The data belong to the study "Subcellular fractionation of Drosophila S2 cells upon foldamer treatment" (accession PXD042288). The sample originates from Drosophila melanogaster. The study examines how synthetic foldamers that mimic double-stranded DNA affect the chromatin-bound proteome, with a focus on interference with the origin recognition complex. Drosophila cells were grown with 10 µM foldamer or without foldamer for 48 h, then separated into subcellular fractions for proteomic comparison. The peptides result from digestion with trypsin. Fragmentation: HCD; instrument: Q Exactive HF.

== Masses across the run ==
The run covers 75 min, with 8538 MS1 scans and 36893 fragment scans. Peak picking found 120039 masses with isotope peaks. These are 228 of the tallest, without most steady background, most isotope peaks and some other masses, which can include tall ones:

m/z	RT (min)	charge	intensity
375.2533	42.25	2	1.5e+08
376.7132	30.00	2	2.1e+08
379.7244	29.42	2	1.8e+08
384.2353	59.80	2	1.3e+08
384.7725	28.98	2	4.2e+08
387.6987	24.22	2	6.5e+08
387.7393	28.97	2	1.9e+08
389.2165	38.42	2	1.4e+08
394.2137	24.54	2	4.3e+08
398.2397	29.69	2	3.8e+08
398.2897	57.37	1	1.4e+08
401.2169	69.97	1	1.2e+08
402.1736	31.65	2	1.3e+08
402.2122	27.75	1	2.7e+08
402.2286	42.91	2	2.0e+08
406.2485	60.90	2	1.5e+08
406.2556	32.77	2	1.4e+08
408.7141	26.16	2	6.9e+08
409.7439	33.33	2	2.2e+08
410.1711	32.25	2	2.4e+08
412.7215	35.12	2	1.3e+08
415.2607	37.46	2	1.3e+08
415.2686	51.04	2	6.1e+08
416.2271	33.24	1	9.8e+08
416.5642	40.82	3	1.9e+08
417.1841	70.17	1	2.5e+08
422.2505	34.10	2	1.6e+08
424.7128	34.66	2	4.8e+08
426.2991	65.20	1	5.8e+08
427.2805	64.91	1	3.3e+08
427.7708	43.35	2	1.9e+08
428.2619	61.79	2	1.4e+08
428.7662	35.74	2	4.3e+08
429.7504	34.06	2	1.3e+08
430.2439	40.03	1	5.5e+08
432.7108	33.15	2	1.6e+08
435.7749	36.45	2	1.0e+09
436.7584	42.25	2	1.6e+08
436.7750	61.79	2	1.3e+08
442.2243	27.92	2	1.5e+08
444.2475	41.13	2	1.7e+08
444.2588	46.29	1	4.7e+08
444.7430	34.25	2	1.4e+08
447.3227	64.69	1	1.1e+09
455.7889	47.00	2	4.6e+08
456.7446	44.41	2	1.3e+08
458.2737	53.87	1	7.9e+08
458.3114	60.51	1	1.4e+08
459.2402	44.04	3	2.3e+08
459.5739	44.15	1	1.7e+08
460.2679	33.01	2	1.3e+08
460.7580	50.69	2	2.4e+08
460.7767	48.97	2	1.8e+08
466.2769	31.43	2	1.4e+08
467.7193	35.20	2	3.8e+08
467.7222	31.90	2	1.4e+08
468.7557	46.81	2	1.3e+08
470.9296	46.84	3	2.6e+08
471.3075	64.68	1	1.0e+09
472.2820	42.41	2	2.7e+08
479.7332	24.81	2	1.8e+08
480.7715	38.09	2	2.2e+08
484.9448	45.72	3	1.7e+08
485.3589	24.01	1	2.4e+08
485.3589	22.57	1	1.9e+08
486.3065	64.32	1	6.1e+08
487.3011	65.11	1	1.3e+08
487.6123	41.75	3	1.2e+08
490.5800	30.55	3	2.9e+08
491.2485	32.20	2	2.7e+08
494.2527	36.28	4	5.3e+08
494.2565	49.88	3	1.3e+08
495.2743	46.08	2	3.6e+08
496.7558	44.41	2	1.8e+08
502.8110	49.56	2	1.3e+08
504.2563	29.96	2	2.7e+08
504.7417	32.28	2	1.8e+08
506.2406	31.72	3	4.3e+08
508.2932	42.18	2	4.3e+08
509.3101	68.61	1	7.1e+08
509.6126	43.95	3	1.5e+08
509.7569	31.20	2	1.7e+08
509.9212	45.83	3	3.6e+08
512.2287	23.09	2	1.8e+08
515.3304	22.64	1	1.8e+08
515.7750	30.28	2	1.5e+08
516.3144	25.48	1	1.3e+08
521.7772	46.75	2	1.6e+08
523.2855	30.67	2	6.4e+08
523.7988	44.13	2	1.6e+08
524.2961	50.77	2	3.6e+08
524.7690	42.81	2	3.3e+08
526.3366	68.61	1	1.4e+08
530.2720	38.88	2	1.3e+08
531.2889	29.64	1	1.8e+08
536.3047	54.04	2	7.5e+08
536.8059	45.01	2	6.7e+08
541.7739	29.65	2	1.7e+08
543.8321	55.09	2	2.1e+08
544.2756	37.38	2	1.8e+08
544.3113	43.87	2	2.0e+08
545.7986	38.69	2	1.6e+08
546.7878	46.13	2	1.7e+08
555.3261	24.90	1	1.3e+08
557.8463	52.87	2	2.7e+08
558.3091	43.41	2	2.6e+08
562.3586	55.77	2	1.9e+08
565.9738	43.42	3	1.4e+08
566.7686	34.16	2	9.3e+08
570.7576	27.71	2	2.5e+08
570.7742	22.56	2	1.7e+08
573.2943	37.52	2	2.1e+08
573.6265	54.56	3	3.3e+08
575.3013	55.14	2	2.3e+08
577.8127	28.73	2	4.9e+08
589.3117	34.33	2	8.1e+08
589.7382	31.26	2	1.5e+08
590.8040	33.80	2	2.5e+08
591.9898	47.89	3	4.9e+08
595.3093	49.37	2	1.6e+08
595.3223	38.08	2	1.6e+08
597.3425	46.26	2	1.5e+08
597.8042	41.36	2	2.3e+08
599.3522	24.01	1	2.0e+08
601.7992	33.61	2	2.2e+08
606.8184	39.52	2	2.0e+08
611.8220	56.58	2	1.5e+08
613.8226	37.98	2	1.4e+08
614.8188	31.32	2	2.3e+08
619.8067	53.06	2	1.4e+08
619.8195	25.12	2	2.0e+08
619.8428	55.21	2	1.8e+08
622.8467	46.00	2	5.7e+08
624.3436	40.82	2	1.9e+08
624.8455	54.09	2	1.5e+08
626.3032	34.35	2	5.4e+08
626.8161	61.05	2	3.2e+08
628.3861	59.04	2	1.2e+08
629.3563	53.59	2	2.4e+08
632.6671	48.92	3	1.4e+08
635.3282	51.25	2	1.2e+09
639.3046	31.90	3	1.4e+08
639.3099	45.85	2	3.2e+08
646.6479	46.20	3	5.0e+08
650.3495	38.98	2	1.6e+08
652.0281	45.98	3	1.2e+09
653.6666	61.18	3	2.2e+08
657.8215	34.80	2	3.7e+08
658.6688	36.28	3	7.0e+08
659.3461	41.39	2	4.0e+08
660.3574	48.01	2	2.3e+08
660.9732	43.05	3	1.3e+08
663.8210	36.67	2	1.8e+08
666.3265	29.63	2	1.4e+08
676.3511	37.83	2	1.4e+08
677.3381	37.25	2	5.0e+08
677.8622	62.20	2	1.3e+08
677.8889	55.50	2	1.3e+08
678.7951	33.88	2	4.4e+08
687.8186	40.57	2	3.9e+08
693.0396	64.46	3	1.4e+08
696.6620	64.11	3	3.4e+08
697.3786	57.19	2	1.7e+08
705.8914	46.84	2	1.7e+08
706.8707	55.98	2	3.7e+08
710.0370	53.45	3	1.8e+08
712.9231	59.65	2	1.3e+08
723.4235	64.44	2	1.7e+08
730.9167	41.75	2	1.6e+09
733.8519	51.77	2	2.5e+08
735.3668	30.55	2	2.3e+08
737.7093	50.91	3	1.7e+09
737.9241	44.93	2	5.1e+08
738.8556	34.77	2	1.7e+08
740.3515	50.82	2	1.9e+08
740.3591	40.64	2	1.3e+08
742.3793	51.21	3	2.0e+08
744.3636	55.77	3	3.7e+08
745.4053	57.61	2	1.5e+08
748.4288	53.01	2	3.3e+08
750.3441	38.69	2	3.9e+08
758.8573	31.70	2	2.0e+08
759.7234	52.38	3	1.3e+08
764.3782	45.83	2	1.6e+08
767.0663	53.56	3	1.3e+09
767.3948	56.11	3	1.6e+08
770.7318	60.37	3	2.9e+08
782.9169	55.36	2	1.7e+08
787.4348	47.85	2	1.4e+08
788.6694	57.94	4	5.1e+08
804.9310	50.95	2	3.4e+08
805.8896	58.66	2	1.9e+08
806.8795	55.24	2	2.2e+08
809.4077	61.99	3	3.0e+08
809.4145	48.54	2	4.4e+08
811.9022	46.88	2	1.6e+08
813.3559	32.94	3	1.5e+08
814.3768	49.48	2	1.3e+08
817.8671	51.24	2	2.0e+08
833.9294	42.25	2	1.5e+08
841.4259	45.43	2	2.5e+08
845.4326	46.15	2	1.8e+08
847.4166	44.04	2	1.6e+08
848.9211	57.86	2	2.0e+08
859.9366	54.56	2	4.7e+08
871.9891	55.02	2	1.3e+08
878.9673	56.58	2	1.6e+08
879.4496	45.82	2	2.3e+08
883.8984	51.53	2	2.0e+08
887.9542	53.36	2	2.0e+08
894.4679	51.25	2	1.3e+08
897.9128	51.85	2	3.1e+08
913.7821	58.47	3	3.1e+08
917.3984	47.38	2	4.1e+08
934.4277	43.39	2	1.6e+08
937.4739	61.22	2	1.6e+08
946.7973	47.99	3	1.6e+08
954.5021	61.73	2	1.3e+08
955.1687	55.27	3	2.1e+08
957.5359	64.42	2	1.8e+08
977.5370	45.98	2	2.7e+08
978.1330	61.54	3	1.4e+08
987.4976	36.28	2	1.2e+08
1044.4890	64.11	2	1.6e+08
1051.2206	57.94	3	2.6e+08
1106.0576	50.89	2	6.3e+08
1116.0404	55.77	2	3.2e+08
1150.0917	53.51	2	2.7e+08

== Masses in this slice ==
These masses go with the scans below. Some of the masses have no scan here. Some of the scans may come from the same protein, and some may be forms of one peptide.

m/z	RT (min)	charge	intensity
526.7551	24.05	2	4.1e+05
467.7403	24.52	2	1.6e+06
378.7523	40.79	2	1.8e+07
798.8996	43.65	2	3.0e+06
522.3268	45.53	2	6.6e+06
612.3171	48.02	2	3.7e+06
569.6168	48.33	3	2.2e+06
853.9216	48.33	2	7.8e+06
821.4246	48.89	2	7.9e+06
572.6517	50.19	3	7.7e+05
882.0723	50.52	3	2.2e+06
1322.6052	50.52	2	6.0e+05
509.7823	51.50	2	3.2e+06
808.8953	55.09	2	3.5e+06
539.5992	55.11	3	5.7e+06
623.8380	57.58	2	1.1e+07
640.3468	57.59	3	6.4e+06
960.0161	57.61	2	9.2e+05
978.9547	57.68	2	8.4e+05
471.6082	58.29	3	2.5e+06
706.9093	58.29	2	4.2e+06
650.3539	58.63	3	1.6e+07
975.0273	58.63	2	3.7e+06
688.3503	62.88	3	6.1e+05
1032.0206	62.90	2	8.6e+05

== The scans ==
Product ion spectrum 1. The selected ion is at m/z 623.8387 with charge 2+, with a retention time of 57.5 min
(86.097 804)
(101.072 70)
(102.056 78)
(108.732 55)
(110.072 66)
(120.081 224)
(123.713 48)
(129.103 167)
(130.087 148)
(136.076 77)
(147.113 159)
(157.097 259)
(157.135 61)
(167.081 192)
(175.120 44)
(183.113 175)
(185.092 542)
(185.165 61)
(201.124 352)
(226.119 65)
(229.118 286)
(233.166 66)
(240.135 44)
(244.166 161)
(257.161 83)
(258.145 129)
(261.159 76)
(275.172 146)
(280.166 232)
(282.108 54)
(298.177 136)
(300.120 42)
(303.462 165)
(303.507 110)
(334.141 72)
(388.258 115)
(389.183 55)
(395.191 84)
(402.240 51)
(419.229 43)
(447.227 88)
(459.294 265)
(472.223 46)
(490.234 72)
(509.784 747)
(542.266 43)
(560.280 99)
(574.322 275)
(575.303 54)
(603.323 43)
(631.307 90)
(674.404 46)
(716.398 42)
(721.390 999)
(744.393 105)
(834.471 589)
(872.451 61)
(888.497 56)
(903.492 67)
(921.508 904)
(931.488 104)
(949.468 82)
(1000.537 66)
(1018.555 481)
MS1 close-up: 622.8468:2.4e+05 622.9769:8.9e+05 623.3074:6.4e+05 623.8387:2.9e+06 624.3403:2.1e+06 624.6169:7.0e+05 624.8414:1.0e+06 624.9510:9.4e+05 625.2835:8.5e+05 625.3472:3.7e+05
Putative IDs: {"LDPSIFDALQK": 0.99}
Protein: RuvB-like helicase 1 (pont, Q9VH07)
Annotated peaks: y6 721.390 | y8 921.508 | imm. L/I 86.097 | y9++ 509.784 | y7 834.471 | internal PS 185.092 | y9 1018.555 | a2 201.124 | b2 229.118 | y5 574.322 | y4 459.294 | internal PS-CO 157.097 | imm. F 120.081 | internal PS-H2O 167.081 | y1-H2O 129.103 | y1 147.113 | y1-NH3 130.087 | y2 275.172 | a3 298.177 | y2-NH3 258.145 | y3 388.258 | internal PSIFDA 631.307 | internal IFDA 447.227 | b4-H2O 395.191 | y2-H2O 257.161 | internal IF 261.159 | internal FDA 334.141 | imm. Q 101.072 | y8-H2O 903.492 | internal IF-CO 233.166 | y9-H2O 1000.537 | internal DPS-H2O 282.108 | internal DPS 300.120

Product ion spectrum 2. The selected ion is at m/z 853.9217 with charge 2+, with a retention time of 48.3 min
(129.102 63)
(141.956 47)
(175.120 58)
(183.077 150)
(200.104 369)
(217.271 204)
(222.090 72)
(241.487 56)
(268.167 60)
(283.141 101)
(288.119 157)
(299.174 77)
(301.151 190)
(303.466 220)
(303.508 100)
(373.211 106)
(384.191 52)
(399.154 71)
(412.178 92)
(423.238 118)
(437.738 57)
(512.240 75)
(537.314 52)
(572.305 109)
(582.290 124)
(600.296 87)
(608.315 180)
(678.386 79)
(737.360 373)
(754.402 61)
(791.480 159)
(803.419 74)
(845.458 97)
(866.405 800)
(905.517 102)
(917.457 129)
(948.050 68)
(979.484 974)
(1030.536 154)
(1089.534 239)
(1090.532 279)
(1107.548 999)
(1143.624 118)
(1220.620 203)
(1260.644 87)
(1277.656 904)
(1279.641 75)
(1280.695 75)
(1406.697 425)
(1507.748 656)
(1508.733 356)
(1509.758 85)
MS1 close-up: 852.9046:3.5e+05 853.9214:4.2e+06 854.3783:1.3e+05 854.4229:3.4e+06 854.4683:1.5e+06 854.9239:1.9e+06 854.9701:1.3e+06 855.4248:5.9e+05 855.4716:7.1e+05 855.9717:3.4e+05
Putative IDs: {"AQTEGLQLEENAFTR": 0.99}
Protein: RuvB-like helicase 1 (pont, Q9VH07)
Annotated peaks: y9 1107.548 | y8 979.484 | y11 1277.656 | y7 866.405 | y13 1507.748 | y12 1406.697 | y6 737.360 | b2 200.104 | y9-NH3 1090.532 | y9-H2O 1089.534 | y10 1220.620 | b3 301.151 | y5 608.315 | internal TEG 288.119 | b2-NH3 183.077 | b6-H2O 582.290 | y3 423.238 | a6 572.305 | b3-H2O 283.141 | b4-H2O 412.178 | y11-NH3 1260.644 | b6 600.296 | internal GLQ 299.174 | y1 175.120
Likely co-fragmented peptide: VTGGLHLINPSELTEK, charge 2, m/z 854.47; its peaks: b8 791.480 | y7 803.419 | y8 917.457 | y10 1143.624 | y11 1280.695

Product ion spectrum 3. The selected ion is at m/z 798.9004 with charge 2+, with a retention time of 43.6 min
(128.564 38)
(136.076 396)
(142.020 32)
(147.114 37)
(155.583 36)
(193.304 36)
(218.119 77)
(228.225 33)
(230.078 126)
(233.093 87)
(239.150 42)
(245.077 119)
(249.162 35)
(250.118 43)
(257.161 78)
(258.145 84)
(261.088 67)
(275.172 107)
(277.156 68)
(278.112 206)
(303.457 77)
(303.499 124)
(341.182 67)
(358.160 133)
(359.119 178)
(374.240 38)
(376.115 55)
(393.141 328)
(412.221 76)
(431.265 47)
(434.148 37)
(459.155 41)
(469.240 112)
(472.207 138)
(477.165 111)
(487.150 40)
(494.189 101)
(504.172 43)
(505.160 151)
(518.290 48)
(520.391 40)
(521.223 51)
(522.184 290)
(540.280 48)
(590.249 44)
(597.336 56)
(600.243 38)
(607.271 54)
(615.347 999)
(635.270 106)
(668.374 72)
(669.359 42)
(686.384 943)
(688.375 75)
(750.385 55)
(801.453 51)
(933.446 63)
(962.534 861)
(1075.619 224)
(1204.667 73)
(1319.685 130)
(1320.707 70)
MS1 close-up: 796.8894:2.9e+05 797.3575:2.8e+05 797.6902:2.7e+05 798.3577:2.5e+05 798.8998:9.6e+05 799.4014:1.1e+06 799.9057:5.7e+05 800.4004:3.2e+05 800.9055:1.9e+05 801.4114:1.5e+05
Putative IDs: {"YNDEIYIAPSGVQK": 0.99}
Protein: Probable methylthioribulose-1-phosphate dehydratase (CG11134, Q9VY93)
Annotated peaks: y6 615.347 | y7 686.384 | y9 962.534 | imm. Y 136.076 | b3 393.141 | b4 522.184 | y10 1075.619 | b2 278.112 | internal NDE 359.119 | b4-NH3 505.160 | internal NDEI 472.207 | internal DEI 358.160 | y12 1319.685 | internal ND 230.078 | internal DE 245.077 | internal PSGVQ 469.240 | y2 275.172 | b5 635.270 | a4 494.189 | y2-NH3 258.145 | y2-H2O 257.161 | y11 1204.667 | y7-H2O 668.374 | internal IY 277.156 | b2-NH3 261.088 | internal PSGV 341.182 | y6-H2O 597.336 | b3-NH3 376.115 | a5 607.271 | internal DEIY 521.223 | y5 518.290 | y4 431.265 | a2 250.118 | b4-H2O 504.172 | y7-NH3 669.359 | y3 374.240 | y1 147.114 | internal IY-CO 249.162

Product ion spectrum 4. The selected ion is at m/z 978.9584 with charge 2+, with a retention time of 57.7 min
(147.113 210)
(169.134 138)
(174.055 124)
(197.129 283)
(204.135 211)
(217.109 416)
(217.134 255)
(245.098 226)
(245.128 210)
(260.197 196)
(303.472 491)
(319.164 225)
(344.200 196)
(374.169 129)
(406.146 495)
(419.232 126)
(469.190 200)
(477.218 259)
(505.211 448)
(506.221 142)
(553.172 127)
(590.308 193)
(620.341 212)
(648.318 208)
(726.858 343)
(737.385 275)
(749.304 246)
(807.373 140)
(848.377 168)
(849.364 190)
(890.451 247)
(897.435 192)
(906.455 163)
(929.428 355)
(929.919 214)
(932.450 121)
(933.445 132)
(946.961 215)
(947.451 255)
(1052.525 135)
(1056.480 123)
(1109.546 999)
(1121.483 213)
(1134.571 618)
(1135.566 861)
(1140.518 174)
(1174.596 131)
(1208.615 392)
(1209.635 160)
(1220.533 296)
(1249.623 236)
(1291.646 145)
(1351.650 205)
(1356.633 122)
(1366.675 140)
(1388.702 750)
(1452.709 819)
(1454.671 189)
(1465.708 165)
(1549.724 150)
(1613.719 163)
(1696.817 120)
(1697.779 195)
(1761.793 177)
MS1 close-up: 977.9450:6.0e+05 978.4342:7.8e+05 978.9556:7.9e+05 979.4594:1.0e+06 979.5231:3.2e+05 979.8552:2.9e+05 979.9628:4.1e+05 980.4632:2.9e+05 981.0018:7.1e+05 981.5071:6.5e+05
Putative IDs: {"VPFC[+58.0055]PM[+15.9949]VGSEVFSNEIK": 0.90}
Protein: RuvB-like helicase 1 (pont, Q9VH07)
Annotated peaks: y10 1109.546 | y13 1452.709 | y13-CH4SO 1388.702 | internal PFC[+58.0055] 406.146 | b4 505.211 | y11 1208.615 | y16++ 929.428 | y13++ 726.858 | b11 1220.533 | b2 197.129 | y6 737.385 | a4 477.218 | b6 749.304 | prec-CH4SO++ 946.961 | b10 1121.483 | y1 147.113 | y2 260.197 | b3 344.200 | y5 590.308 | b7 848.377 | y14 1613.719 | y14-CH4SO 1549.724 | y14++ 807.373 | a2 169.134 | y9 1052.525

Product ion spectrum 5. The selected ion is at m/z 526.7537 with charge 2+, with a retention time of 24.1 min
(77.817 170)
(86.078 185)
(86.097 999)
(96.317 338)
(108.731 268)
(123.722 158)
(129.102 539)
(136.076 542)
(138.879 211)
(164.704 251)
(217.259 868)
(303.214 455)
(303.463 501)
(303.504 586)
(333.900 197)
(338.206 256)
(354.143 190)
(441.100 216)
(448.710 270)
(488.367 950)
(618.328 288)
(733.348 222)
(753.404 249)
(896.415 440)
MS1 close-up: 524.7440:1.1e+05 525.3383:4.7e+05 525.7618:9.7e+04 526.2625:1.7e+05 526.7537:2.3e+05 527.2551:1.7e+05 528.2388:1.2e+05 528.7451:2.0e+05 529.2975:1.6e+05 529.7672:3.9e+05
Putative IDs: {"GVYDEADKR": 0.99}
Protein: Probable methylthioribulose-1-phosphate dehydratase (CG11134, Q9VY93)
Annotated peaks: imm. Y 136.076 | a2 129.102 | y2 303.214 | y7 896.415 | y5 618.328 | y7++ 448.710 | y6 733.348

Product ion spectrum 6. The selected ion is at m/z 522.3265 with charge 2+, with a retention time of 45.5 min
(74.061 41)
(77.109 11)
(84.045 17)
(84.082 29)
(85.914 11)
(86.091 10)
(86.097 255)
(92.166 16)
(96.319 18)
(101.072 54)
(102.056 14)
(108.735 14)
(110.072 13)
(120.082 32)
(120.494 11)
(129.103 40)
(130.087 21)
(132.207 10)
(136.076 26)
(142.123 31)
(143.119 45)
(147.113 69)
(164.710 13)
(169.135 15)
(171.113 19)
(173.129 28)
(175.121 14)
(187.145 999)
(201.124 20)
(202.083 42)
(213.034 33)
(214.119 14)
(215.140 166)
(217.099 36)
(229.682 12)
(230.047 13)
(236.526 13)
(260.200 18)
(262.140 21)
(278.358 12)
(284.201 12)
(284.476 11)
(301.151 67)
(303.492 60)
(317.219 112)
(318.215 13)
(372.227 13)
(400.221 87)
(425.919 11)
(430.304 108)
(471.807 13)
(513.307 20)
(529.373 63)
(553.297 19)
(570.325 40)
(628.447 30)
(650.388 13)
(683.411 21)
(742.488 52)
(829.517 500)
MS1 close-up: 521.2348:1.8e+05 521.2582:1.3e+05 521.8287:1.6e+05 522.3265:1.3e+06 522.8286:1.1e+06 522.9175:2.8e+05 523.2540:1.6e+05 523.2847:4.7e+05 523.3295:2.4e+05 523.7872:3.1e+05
Putative IDs: {"TISNVVIGLK": 0.99}
Protein: RuvB-like helicase 1 (pont, Q9VH07)
Annotated peaks: a2 187.145 | y8 829.517 | imm. L/I 86.097 | b2 215.140 | y3 317.219 | y4 430.304 | internal SNVV 400.221 | y1 147.113 | internal SNV 301.151 | y5 529.373 | y7 742.488 | internal IG-CO 143.119 | internal SN 202.083 | a1 74.061 | y1-H2O 129.103 | y6 628.447 | imm. K-NH3 84.082 | internal IS-CO 173.129 | y1-NH3 130.087 | internal IS 201.124 | internal IG 171.113 | y2 260.200 | internal NV 214.119 | y9++ 471.807

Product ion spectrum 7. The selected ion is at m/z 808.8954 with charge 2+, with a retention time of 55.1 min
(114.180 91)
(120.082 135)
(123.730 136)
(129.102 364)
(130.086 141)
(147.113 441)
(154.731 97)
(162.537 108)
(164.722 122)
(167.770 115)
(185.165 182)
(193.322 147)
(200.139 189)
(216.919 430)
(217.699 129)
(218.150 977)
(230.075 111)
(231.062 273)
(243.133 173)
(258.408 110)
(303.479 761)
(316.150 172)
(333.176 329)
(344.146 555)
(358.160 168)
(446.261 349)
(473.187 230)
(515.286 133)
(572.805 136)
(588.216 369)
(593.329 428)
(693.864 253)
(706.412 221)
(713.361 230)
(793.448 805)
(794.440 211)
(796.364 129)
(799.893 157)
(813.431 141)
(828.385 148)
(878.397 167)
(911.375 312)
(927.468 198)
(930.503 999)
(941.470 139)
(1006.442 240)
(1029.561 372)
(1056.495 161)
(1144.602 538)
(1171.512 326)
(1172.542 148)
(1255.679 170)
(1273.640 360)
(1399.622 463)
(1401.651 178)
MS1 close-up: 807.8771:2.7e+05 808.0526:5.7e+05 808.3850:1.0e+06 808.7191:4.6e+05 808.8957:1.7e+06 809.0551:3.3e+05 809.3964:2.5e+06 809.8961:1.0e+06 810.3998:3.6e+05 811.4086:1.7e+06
Putative IDs: {"DDIEDVHSLFLDAK": 0.99}
Protein: RuvB-like helicase 1 (pont, Q9VH07)
Annotated peaks: y8 930.503 | y2 218.150 | y7 793.448 | b3 344.146 | y10 1144.602 | b12 1399.622 | y1 147.113 | y5 593.329 | y9 1029.561 | b5 588.216 | y1-H2O 129.102 | y11 1273.640 | y4 446.261 | y3 333.176 | b10 1171.512 | b8 911.375 | b2 231.062 | y12++ 693.864 | b9-H2O 1006.442 | b4 473.187 | y6 706.412 | y2-H2O 200.139 | internal IE 243.133 | a3 316.150 | internal DIE 358.160 | prec-H2O++ 799.893 | y1-NH3 130.086 | y10++ 572.805 | imm. F 120.082 | y9++ 515.286

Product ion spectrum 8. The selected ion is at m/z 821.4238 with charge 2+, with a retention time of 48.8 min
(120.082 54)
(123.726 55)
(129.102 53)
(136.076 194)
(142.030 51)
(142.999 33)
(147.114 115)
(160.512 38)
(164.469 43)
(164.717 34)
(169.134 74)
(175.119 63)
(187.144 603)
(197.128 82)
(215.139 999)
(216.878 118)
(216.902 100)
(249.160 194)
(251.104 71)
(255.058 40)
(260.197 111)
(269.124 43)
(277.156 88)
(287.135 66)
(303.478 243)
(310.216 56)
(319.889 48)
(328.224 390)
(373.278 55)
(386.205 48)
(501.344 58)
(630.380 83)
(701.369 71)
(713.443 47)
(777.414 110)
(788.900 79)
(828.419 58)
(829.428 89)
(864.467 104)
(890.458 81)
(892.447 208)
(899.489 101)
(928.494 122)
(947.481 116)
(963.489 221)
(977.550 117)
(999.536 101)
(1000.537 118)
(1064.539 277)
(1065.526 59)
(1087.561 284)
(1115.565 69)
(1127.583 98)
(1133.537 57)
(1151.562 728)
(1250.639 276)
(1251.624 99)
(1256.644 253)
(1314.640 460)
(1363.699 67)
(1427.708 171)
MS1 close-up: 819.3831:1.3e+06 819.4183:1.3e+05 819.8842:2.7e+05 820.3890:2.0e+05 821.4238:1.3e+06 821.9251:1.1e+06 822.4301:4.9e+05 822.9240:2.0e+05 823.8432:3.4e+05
Putative IDs: {"TLLYSTADM[+15.9949]EQIIK": 0.99}
Protein: RuvB-like helicase 1 (pont, Q9VH07)
Annotated peaks: b2 215.139 | y10 1151.562 | a2 187.144 | y11 1314.640 | b3 328.224 | y10-CH4SO 1087.561 | y9 1064.539 | y8 963.489 | y7 892.447 | internal LY-CO 249.160 | imm. Y 136.076 | y12 1427.708 | y9-CH4SO 1000.537 | y1 147.114 | y2 260.197 | y6 777.414 | y8-CH4SO 899.489 | internal LY 277.156 | y5 630.380 | b2-H2O 197.128 | internal YS 251.104 | y4 501.344 | y10-H2O 1133.537 | b3-H2O 310.216 | y3 373.278 | y1-H2O 129.102

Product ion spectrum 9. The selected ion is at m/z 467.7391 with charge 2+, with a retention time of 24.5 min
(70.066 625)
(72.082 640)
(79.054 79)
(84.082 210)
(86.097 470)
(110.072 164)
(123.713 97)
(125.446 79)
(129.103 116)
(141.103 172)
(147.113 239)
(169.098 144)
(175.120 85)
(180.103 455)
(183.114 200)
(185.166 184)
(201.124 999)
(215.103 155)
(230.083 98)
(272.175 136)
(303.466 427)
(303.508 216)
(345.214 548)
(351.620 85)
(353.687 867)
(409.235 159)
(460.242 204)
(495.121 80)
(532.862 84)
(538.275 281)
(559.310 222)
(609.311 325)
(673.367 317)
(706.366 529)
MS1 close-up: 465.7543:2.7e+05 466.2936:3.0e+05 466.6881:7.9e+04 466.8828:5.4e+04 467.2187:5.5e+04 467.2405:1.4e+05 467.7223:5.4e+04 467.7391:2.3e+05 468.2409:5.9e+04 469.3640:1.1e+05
Putative IDs: {"DLPAEHPR": 0.95}
Protein: Probable methylthioribulose-1-phosphate dehydratase (CG11134, Q9VY93)
Annotated peaks: a2 201.124 | y6++ 353.687 | imm. P 70.066 | y6 706.366 | imm. L/I 86.097 | y5 609.311 | y4 538.275 | internal PA-CO 141.103 | imm. H 110.072 | y3 409.235 | internal PA 169.098 | y2 272.175 | y1 175.120

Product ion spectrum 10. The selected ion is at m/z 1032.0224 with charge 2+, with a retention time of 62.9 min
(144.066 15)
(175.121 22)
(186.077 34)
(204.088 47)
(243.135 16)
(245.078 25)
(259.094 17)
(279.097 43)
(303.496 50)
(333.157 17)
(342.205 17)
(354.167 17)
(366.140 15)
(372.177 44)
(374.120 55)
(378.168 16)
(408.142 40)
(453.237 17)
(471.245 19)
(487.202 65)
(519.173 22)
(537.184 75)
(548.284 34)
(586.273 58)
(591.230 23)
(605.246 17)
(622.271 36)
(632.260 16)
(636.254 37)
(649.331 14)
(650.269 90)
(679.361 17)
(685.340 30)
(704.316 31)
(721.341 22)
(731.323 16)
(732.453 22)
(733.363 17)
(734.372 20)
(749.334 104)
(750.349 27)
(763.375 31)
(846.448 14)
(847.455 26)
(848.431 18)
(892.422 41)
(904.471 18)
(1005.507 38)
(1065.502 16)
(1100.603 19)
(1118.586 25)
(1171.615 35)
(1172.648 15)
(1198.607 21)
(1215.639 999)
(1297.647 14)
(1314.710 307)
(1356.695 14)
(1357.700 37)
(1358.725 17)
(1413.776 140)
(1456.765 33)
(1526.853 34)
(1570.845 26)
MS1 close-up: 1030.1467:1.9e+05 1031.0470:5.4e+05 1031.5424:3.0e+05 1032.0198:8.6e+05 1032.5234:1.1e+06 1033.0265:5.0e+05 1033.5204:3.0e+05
Putative IDs: {"YDEELVVPIIENTPFER": 0.99}
Protein: Probable methylthioribulose-1-phosphate dehydratase (CG11134, Q9VY93)
Annotated peaks: y10 1215.639 | y11 1314.710 | y12 1413.776 | b6 749.334 | b5 650.269 | b4 537.184 | internal DEEL 487.202 | internal DEE 374.120 | internal EEL 372.177 | b2 279.097 | y7 892.422 | b3 408.142 | y8 1005.507 | a5 622.271 | b10 1171.615 | y13 1526.853 | y4 548.284 | y6 763.375 | internal DE 245.078 | y9 1118.586 | a6 721.341 | b4-H2O 519.173 | y1 175.121 | y10-NH3 1198.607 | internal EELV 471.245 | internal ELV 342.205 | internal EEL-H2O 354.167 | internal EE 259.094 | b5-H2O 632.260 | b6-H2O 731.323 | internal EL 243.135 | y5 649.331

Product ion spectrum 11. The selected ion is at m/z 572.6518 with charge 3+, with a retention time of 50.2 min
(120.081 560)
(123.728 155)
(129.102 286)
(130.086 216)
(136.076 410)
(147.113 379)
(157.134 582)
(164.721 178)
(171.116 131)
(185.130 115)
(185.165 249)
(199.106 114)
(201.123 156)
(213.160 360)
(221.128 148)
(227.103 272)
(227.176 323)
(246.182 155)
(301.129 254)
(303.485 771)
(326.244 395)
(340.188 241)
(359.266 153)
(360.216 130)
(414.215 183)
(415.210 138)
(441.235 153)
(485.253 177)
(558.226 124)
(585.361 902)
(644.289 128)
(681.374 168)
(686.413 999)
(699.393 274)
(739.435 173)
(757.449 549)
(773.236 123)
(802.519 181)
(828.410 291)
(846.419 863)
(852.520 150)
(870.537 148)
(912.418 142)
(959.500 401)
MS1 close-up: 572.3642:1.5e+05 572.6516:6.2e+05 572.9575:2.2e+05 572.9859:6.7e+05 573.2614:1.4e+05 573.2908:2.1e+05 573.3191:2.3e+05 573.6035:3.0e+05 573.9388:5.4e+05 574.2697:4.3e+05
Putative IDs: {"AIYHLTM[+15.9949]LATPELVK": 0.99}
Protein: RH24570p (CG2907, Q8IGG7)
Annotated peaks: y6 686.413 | y5 585.361 | b7 846.419 | a2 157.134 | y7 757.449 | imm. Y 136.076 | b8 959.500 | y1 147.113 | internal LV 213.160 | b7-H2O 828.410 | y1-H2O 129.102 | b6 699.393 | internal PE 227.103 | internal YH 301.129 | internal LV-CO 185.165 | internal PEL 340.188 | y1-NH3 130.086 | internal IYH 414.215 | b4 485.253 | y7-H2O 739.435 | b6-H2O 681.374 | y2 246.182 | y3 359.266 | internal TPEL 441.235 | y8-H2O 852.520 | y8 870.537 | b2 185.130

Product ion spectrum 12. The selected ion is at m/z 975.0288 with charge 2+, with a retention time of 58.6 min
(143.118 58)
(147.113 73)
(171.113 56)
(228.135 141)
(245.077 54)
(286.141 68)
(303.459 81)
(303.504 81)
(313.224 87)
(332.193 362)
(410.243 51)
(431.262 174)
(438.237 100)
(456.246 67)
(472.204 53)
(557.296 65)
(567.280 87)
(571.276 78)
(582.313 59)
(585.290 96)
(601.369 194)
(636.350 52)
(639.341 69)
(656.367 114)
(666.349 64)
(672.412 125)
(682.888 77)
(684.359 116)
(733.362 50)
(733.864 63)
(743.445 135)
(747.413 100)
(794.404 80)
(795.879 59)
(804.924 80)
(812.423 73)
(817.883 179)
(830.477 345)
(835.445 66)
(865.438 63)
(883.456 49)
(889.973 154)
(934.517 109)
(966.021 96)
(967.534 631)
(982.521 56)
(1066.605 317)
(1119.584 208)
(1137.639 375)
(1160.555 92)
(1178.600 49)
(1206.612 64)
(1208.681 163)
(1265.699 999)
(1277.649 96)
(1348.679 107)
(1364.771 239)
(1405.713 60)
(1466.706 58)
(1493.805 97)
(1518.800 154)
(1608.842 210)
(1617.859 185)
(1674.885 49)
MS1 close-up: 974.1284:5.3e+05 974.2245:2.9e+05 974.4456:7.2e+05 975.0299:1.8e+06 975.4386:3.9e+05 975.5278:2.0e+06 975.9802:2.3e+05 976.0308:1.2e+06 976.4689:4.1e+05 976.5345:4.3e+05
Putative IDs: {"GLGLDEVGAAVHSAAGLVGQK": 0.99}
Protein: RuvB-like helicase 1 (pont, Q9VH07)
Annotated peaks: y14 1265.699 | y10 967.534 | y12 1137.639 | y3 332.193 | y9 830.477 | y11 1066.605 | y15 1364.771 | y17 1608.842 | b12 1119.584 | y6 601.369 | b18 1617.859 | y4 431.262 | y13 1208.681 | b17 1518.800 | y19++ 889.973 | b3 228.135 | y8 743.445 | y7 672.412 | b7 684.359 | a7 656.367 | b15 1348.679 | y16++ 747.413 | b5-H2O 438.237 | y16 1493.805 | b14 1277.649 | prec-H2O++ 966.021 | b6 585.290 | b6-H2O 567.280 | y17++ 804.924 | b9-H2O 794.404 | y15++ 682.888 | y1 147.113 | b9 812.423 | internal GLD 286.141 | b5 456.246 | a6 557.296 | b13 1206.612 | b7-H2O 666.349 | b10-H2O 865.438 | b16 1405.713 | a2 143.118 | b11 982.521 | b2 171.113 | internal DE 245.077 | b19 1674.885 | b10 883.456

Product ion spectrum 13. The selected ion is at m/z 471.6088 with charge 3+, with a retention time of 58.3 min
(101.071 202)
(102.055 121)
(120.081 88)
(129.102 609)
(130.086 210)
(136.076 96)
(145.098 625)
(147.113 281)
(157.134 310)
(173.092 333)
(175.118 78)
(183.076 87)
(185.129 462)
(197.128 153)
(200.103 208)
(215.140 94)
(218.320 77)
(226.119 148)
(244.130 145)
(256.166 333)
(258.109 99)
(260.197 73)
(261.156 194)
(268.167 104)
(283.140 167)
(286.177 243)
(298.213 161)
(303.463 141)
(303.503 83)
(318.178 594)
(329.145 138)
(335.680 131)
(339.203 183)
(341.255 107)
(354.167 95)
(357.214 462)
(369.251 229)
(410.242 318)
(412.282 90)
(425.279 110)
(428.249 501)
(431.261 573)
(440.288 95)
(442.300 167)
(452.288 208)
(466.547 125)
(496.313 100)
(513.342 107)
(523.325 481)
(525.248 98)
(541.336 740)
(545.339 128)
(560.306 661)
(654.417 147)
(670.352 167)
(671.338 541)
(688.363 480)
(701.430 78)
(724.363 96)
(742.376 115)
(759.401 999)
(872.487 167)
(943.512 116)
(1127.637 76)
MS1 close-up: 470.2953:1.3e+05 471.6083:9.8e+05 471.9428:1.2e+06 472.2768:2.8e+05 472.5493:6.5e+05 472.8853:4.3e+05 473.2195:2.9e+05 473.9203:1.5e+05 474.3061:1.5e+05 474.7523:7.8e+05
Putative IDs: {"TAIALAIAQELGNK": 0.99}
Protein: RuvB-like helicase 1 (pont, Q9VH07)
Annotated peaks: y7 759.401 | b6 541.336 | y5 560.306 | a2 145.098 | y1-H2O 129.102 | y3 318.178 | y4 431.261 | y6-NH3 671.338 | b6-H2O 523.325 | y6 688.363 | internal AI 185.129 | b4 357.214 | b2 173.092 | internal AIA 256.166 | internal AI-CO 157.134 | y1 147.113 | b3 286.177 | internal AIAL 369.251 | y1-NH3 130.086 | internal AQ 200.103 | b5-H2O 452.288 | imm. Q 101.071 | y2 261.156 | b4-H2O 339.203 | y6-H2O 670.352 | y8 872.487 | internal IAL 298.213 | b7 654.417 | y2-NH3 244.130 | internal AQE 329.145 | y6-H2O++ 335.680 | imm. E 102.055 | y9 943.512 | y7-NH3 742.376 | a6 513.342 | b3-H2O 268.167 | internal QE 258.109 | y11 1127.637

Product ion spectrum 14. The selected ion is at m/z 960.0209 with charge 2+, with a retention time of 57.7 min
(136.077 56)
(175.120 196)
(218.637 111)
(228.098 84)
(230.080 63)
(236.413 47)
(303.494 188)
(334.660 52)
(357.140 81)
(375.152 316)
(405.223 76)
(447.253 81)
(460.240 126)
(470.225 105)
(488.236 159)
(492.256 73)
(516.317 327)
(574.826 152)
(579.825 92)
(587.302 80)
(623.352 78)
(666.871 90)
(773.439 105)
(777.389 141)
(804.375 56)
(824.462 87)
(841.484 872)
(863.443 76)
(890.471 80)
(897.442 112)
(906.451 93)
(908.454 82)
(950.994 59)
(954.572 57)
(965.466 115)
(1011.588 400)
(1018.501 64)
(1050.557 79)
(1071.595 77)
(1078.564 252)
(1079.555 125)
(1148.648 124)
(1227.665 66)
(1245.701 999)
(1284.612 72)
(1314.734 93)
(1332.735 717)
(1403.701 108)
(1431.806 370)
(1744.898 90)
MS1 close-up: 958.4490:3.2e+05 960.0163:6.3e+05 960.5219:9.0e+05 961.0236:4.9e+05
Putative IDs: {"GTTDIVSPHGIPLDLLDR": 0.99}
Protein: RuvB-like helicase 1 (pont, Q9VH07)
Annotated peaks: y11 1245.701 | y7 841.484 | y12 1332.735 | y9 1011.588 | y13 1431.806 | y4 516.317 | b4 375.152 | b11 1078.564 | y1 175.120 | b5 488.236 | y10++ 574.826 | a5 460.240 | y10 1148.648 | b10 965.466 | b14 1403.701 | b5-H2O 470.225 | y12-H2O 1314.734 | y12++ 666.871 | b17 1744.898 | y7-NH3 824.462 | b9 908.454 | b4-H2O 357.140 | b6 587.302 | a11 1050.557 | y11++ 623.352 | internal PHGI 405.223 | y8 954.572

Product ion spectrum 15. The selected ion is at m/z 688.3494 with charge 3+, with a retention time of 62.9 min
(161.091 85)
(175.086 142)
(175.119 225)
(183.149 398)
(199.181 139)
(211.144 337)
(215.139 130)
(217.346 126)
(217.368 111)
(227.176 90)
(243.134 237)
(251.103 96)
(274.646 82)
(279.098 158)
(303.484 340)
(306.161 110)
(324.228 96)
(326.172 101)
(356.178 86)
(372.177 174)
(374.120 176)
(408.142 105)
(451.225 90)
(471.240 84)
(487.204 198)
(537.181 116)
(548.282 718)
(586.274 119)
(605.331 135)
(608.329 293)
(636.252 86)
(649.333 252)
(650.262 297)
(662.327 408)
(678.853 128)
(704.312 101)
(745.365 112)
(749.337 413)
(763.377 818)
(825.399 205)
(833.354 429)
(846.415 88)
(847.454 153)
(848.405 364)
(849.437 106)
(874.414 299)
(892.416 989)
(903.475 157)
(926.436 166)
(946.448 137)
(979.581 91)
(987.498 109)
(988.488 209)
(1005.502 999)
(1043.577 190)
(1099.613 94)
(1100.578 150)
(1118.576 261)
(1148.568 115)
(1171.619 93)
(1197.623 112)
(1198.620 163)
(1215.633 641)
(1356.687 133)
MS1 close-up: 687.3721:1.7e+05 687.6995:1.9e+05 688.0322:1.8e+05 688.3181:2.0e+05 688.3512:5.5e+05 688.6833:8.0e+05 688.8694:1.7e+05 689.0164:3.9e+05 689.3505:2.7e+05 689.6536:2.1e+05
The same neutral mass as scan 10, at another charge and at about the same time. Recurring here: that scan's y1, y4, y5, y6, y7, y8, y9 and y10.
Putative IDs: {"YDEELVVPIIENTPFER": 0.99}
Protein: Probable methylthioribulose-1-phosphate dehydratase (CG11134, Q9VY93)
Annotated peaks: y8 1005.502 | y7 892.416 | y6 763.377 | y4 548.282 | y10 1215.633 | b6 749.337 | internal PI-CO 183.149 | b7 848.405 | internal PI 211.144 | y7-H2O 874.414 | b5 650.262 | y10++ 608.329 | y9 1118.576 | y5 649.333 | internal EL 243.134 | y1 175.119 | y8-NH3 988.488 | internal DEEL 487.204 | internal DEE 374.120 | internal EEL 372.177 | y10-NH3 1198.620 | b2 279.098 | y9-H2O 1100.578 | internal II-CO 199.181 | internal EL-CO 215.139 | b4 537.181 | y10-H2O 1197.623 | y6-H2O 745.365 | y8-H2O 987.498 | b3 408.142 | a2 251.103 | internal PII 324.228 | b10 1171.619 | internal II 227.176 | y3 451.225 | y4++ 274.646

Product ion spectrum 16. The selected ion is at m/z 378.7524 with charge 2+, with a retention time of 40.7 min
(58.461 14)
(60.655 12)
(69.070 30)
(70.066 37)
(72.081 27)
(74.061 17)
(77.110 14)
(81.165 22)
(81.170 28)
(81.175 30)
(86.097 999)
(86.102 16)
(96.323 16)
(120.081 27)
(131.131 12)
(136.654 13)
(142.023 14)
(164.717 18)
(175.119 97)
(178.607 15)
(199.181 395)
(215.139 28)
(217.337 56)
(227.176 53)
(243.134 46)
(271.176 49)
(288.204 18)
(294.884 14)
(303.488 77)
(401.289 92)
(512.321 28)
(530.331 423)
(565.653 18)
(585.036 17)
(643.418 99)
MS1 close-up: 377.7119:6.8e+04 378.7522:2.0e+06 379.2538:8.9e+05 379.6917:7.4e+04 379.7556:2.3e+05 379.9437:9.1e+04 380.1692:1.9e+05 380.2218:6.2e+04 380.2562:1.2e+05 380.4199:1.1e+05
Putative IDs: none found

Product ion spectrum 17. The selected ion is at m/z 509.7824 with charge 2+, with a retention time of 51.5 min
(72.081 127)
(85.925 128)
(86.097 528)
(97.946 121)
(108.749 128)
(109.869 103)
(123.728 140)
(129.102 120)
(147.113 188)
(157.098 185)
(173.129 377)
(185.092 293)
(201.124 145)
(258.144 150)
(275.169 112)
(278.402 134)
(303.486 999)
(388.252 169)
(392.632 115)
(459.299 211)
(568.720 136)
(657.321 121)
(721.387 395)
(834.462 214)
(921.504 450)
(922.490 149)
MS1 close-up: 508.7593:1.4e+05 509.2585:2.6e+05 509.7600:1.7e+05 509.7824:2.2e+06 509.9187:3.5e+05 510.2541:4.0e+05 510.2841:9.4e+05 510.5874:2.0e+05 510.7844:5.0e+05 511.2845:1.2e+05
Relative to scan 1, the neutral mass is about 228.11 Da lighter. Shared peaks include that scan's y1, y2, y3, y4, y6, y7 and y8.
Putative IDs: {"PSIFDALQK": 0.99}
Protein: RuvB-like helicase 1 (pont, Q9VH07)
Annotated peaks: imm. L/I 86.097 | y8 921.504 | y6 721.387 | internal SI-CO 173.129 | b2 185.092 | y7 834.462 | y4 459.299 | y1 147.113 | a2 157.098 | y3 388.252 | y2-NH3 258.144 | internal SI 201.124 | y1-H2O 129.102 | y2 275.169

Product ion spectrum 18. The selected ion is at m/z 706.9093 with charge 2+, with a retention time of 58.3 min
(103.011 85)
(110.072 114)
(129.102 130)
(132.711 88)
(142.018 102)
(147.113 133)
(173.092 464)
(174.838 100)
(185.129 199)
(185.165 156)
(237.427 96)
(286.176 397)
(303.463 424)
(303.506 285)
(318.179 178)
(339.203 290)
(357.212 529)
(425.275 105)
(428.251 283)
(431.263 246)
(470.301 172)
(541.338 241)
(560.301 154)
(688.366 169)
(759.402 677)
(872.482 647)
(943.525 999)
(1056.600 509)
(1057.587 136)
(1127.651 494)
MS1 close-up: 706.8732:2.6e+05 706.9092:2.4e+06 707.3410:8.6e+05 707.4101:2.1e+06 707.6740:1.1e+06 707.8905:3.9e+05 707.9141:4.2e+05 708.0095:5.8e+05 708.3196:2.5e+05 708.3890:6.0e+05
The same neutral mass as scan 13, in a different charge state and at about the same time. Shared peaks include scan 13's y3, y4, y5, y6, y7, y8, y9 and y11.
Putative IDs: {"TAIALAIAQELGNK": 0.99}
Protein: RuvB-like helicase 1 (pont, Q9VH07)
Annotated peaks: y9 943.525 | y7 759.402 | y8 872.482 | b4 357.212 | y10 1056.600 | y11 1127.651 | b2 173.092 | b3 286.176 | b4-H2O 339.203 | y4 431.263 | b6 541.338 | internal AI 185.129 | y3 318.179 | b5 470.301 | y6 688.366 | y5 560.301 | y1 147.113 | y1-H2O 129.102

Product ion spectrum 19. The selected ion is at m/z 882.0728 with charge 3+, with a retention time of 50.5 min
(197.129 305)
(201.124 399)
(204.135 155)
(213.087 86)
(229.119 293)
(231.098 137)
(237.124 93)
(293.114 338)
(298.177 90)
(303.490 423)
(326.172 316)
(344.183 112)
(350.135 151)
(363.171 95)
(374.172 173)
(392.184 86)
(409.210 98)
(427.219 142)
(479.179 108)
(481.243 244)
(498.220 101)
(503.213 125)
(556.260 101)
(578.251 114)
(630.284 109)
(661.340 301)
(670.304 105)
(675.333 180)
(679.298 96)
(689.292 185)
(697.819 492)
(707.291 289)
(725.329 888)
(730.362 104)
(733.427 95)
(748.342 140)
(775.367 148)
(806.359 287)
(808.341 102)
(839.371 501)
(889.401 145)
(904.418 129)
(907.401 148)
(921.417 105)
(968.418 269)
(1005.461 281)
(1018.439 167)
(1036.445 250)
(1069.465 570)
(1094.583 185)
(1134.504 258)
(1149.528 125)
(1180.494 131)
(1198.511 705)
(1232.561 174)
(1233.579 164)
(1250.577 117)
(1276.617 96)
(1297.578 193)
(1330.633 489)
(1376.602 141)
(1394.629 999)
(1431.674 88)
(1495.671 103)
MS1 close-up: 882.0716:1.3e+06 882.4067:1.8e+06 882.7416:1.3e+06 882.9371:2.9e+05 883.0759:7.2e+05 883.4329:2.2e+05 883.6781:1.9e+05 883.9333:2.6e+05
Putative IDs: {"EVYEGEVTELTPVETENPM[+15.9949]GGYGK": 0.99}
Protein: RuvB-like helicase 1 (pont, Q9VH07)
Annotated peaks: y13 1394.629 | y7 725.329 | y11 1198.511 | y10 1069.465 | y8 839.371 | y13++ 697.819 | y13-CH4SO 1330.633 | a2 201.124 | internal YE 293.114 | internal PVE 326.172 | internal PV 197.129 | b2 229.119 | b6 707.291 | b7 806.359 | y10-CH4SO 1005.461 | y9 968.418 | y11-CH4SO 1134.504 | b9 1036.445 | y5 481.243 | y12 1297.578 | b11-H2O 1232.561 | b3-H2O 374.172 | b9-H2O 1018.439 | y12-CH4SO 1233.579 | y2 204.135 | internal YEG 350.135 | b8 907.401 | b8-H2O 889.401 | internal TPVE 427.219 | y13-H2O 1376.602 | y14++ 748.342 | internal TE 231.098 | y11-H2O 1180.494 | y9-CH4SO 904.418 | b4-H2O 503.213 | b10 1149.528 | b11 1250.577 | b5 578.251 | internal TEL 344.183 | internal YEGE 479.179 | internal PVETEN 670.304 | y14 1495.671 | internal PVETE 556.260 | a6 679.298 | y7++ 363.171 | internal TPV 298.177 | y14-CH4SO 1431.674 | internal TE-H2O 213.087 | b3 392.184

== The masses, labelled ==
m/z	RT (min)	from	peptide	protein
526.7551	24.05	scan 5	GVYDEADKR	CG11134
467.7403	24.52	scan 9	DLPAEHPR	CG11134
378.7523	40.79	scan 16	unknown	-
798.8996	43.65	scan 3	YNDEIYIAPSGVQK	CG11134
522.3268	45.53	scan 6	TISNVVIGLK	pont
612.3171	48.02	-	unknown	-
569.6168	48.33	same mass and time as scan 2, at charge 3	AQTEGLQLEENAFTR	pont
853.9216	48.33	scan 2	AQTEGLQLEENAFTR	pont
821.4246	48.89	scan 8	TLLYSTADM[+15.9949]EQIIK	pont
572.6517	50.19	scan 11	AIYHLTM[+15.9949]LATPELVK	RH24570p (Q8IGG7)
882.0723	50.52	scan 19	EVYEGEVTELTPVETENPM[+15.9949]GGYGK	pont
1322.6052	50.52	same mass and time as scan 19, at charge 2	EVYEGEVTELTPVETENPM[+15.9949]GGYGK	pont
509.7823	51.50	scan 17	PSIFDALQK	pont
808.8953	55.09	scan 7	DDIEDVHSLFLDAK	pont
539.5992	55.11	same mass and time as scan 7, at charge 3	DDIEDVHSLFLDAK	pont
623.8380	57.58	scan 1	LDPSIFDALQK	pont
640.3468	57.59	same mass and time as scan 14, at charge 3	GTTDIVSPHGIPLDLLDR	pont
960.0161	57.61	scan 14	GTTDIVSPHGIPLDLLDR	pont
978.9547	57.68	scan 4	VPFC[+58.0055]PM[+15.9949]VGSEVFSNEIK	pont
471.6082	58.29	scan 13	TAIALAIAQELGNK	pont
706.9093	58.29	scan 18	TAIALAIAQELGNK	pont
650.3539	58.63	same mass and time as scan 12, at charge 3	GLGLDEVGAAVHSAAGLVGQK	pont
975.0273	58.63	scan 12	GLGLDEVGAAVHSAAGLVGQK	pont
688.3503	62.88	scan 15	YDEELVVPIIENTPFER	CG11134
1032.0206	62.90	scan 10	YDEELVVPIIENTPFER	CG11134

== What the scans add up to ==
- Scans 1, 2, 4, 6, 7, 8, 12, 13, 14, 17, 18 and 19: 11 peptides of RuvB-like helicase 1 (pont, Q9VH07). These scans cover residues 23-43, 77-107, 129-162, 172-182, 340-357, 363-376, 379-393 and 428-441 of its 456 residues.
- Scans 3, 5, 9, 10 and 15: 4 peptides of Probable methylthioribulose-1-phosphate dehydratase (CG11134, Q9VY93). These scans cover residues 8-15, 42-55, 133-141 and 145-161 of its 227 residues.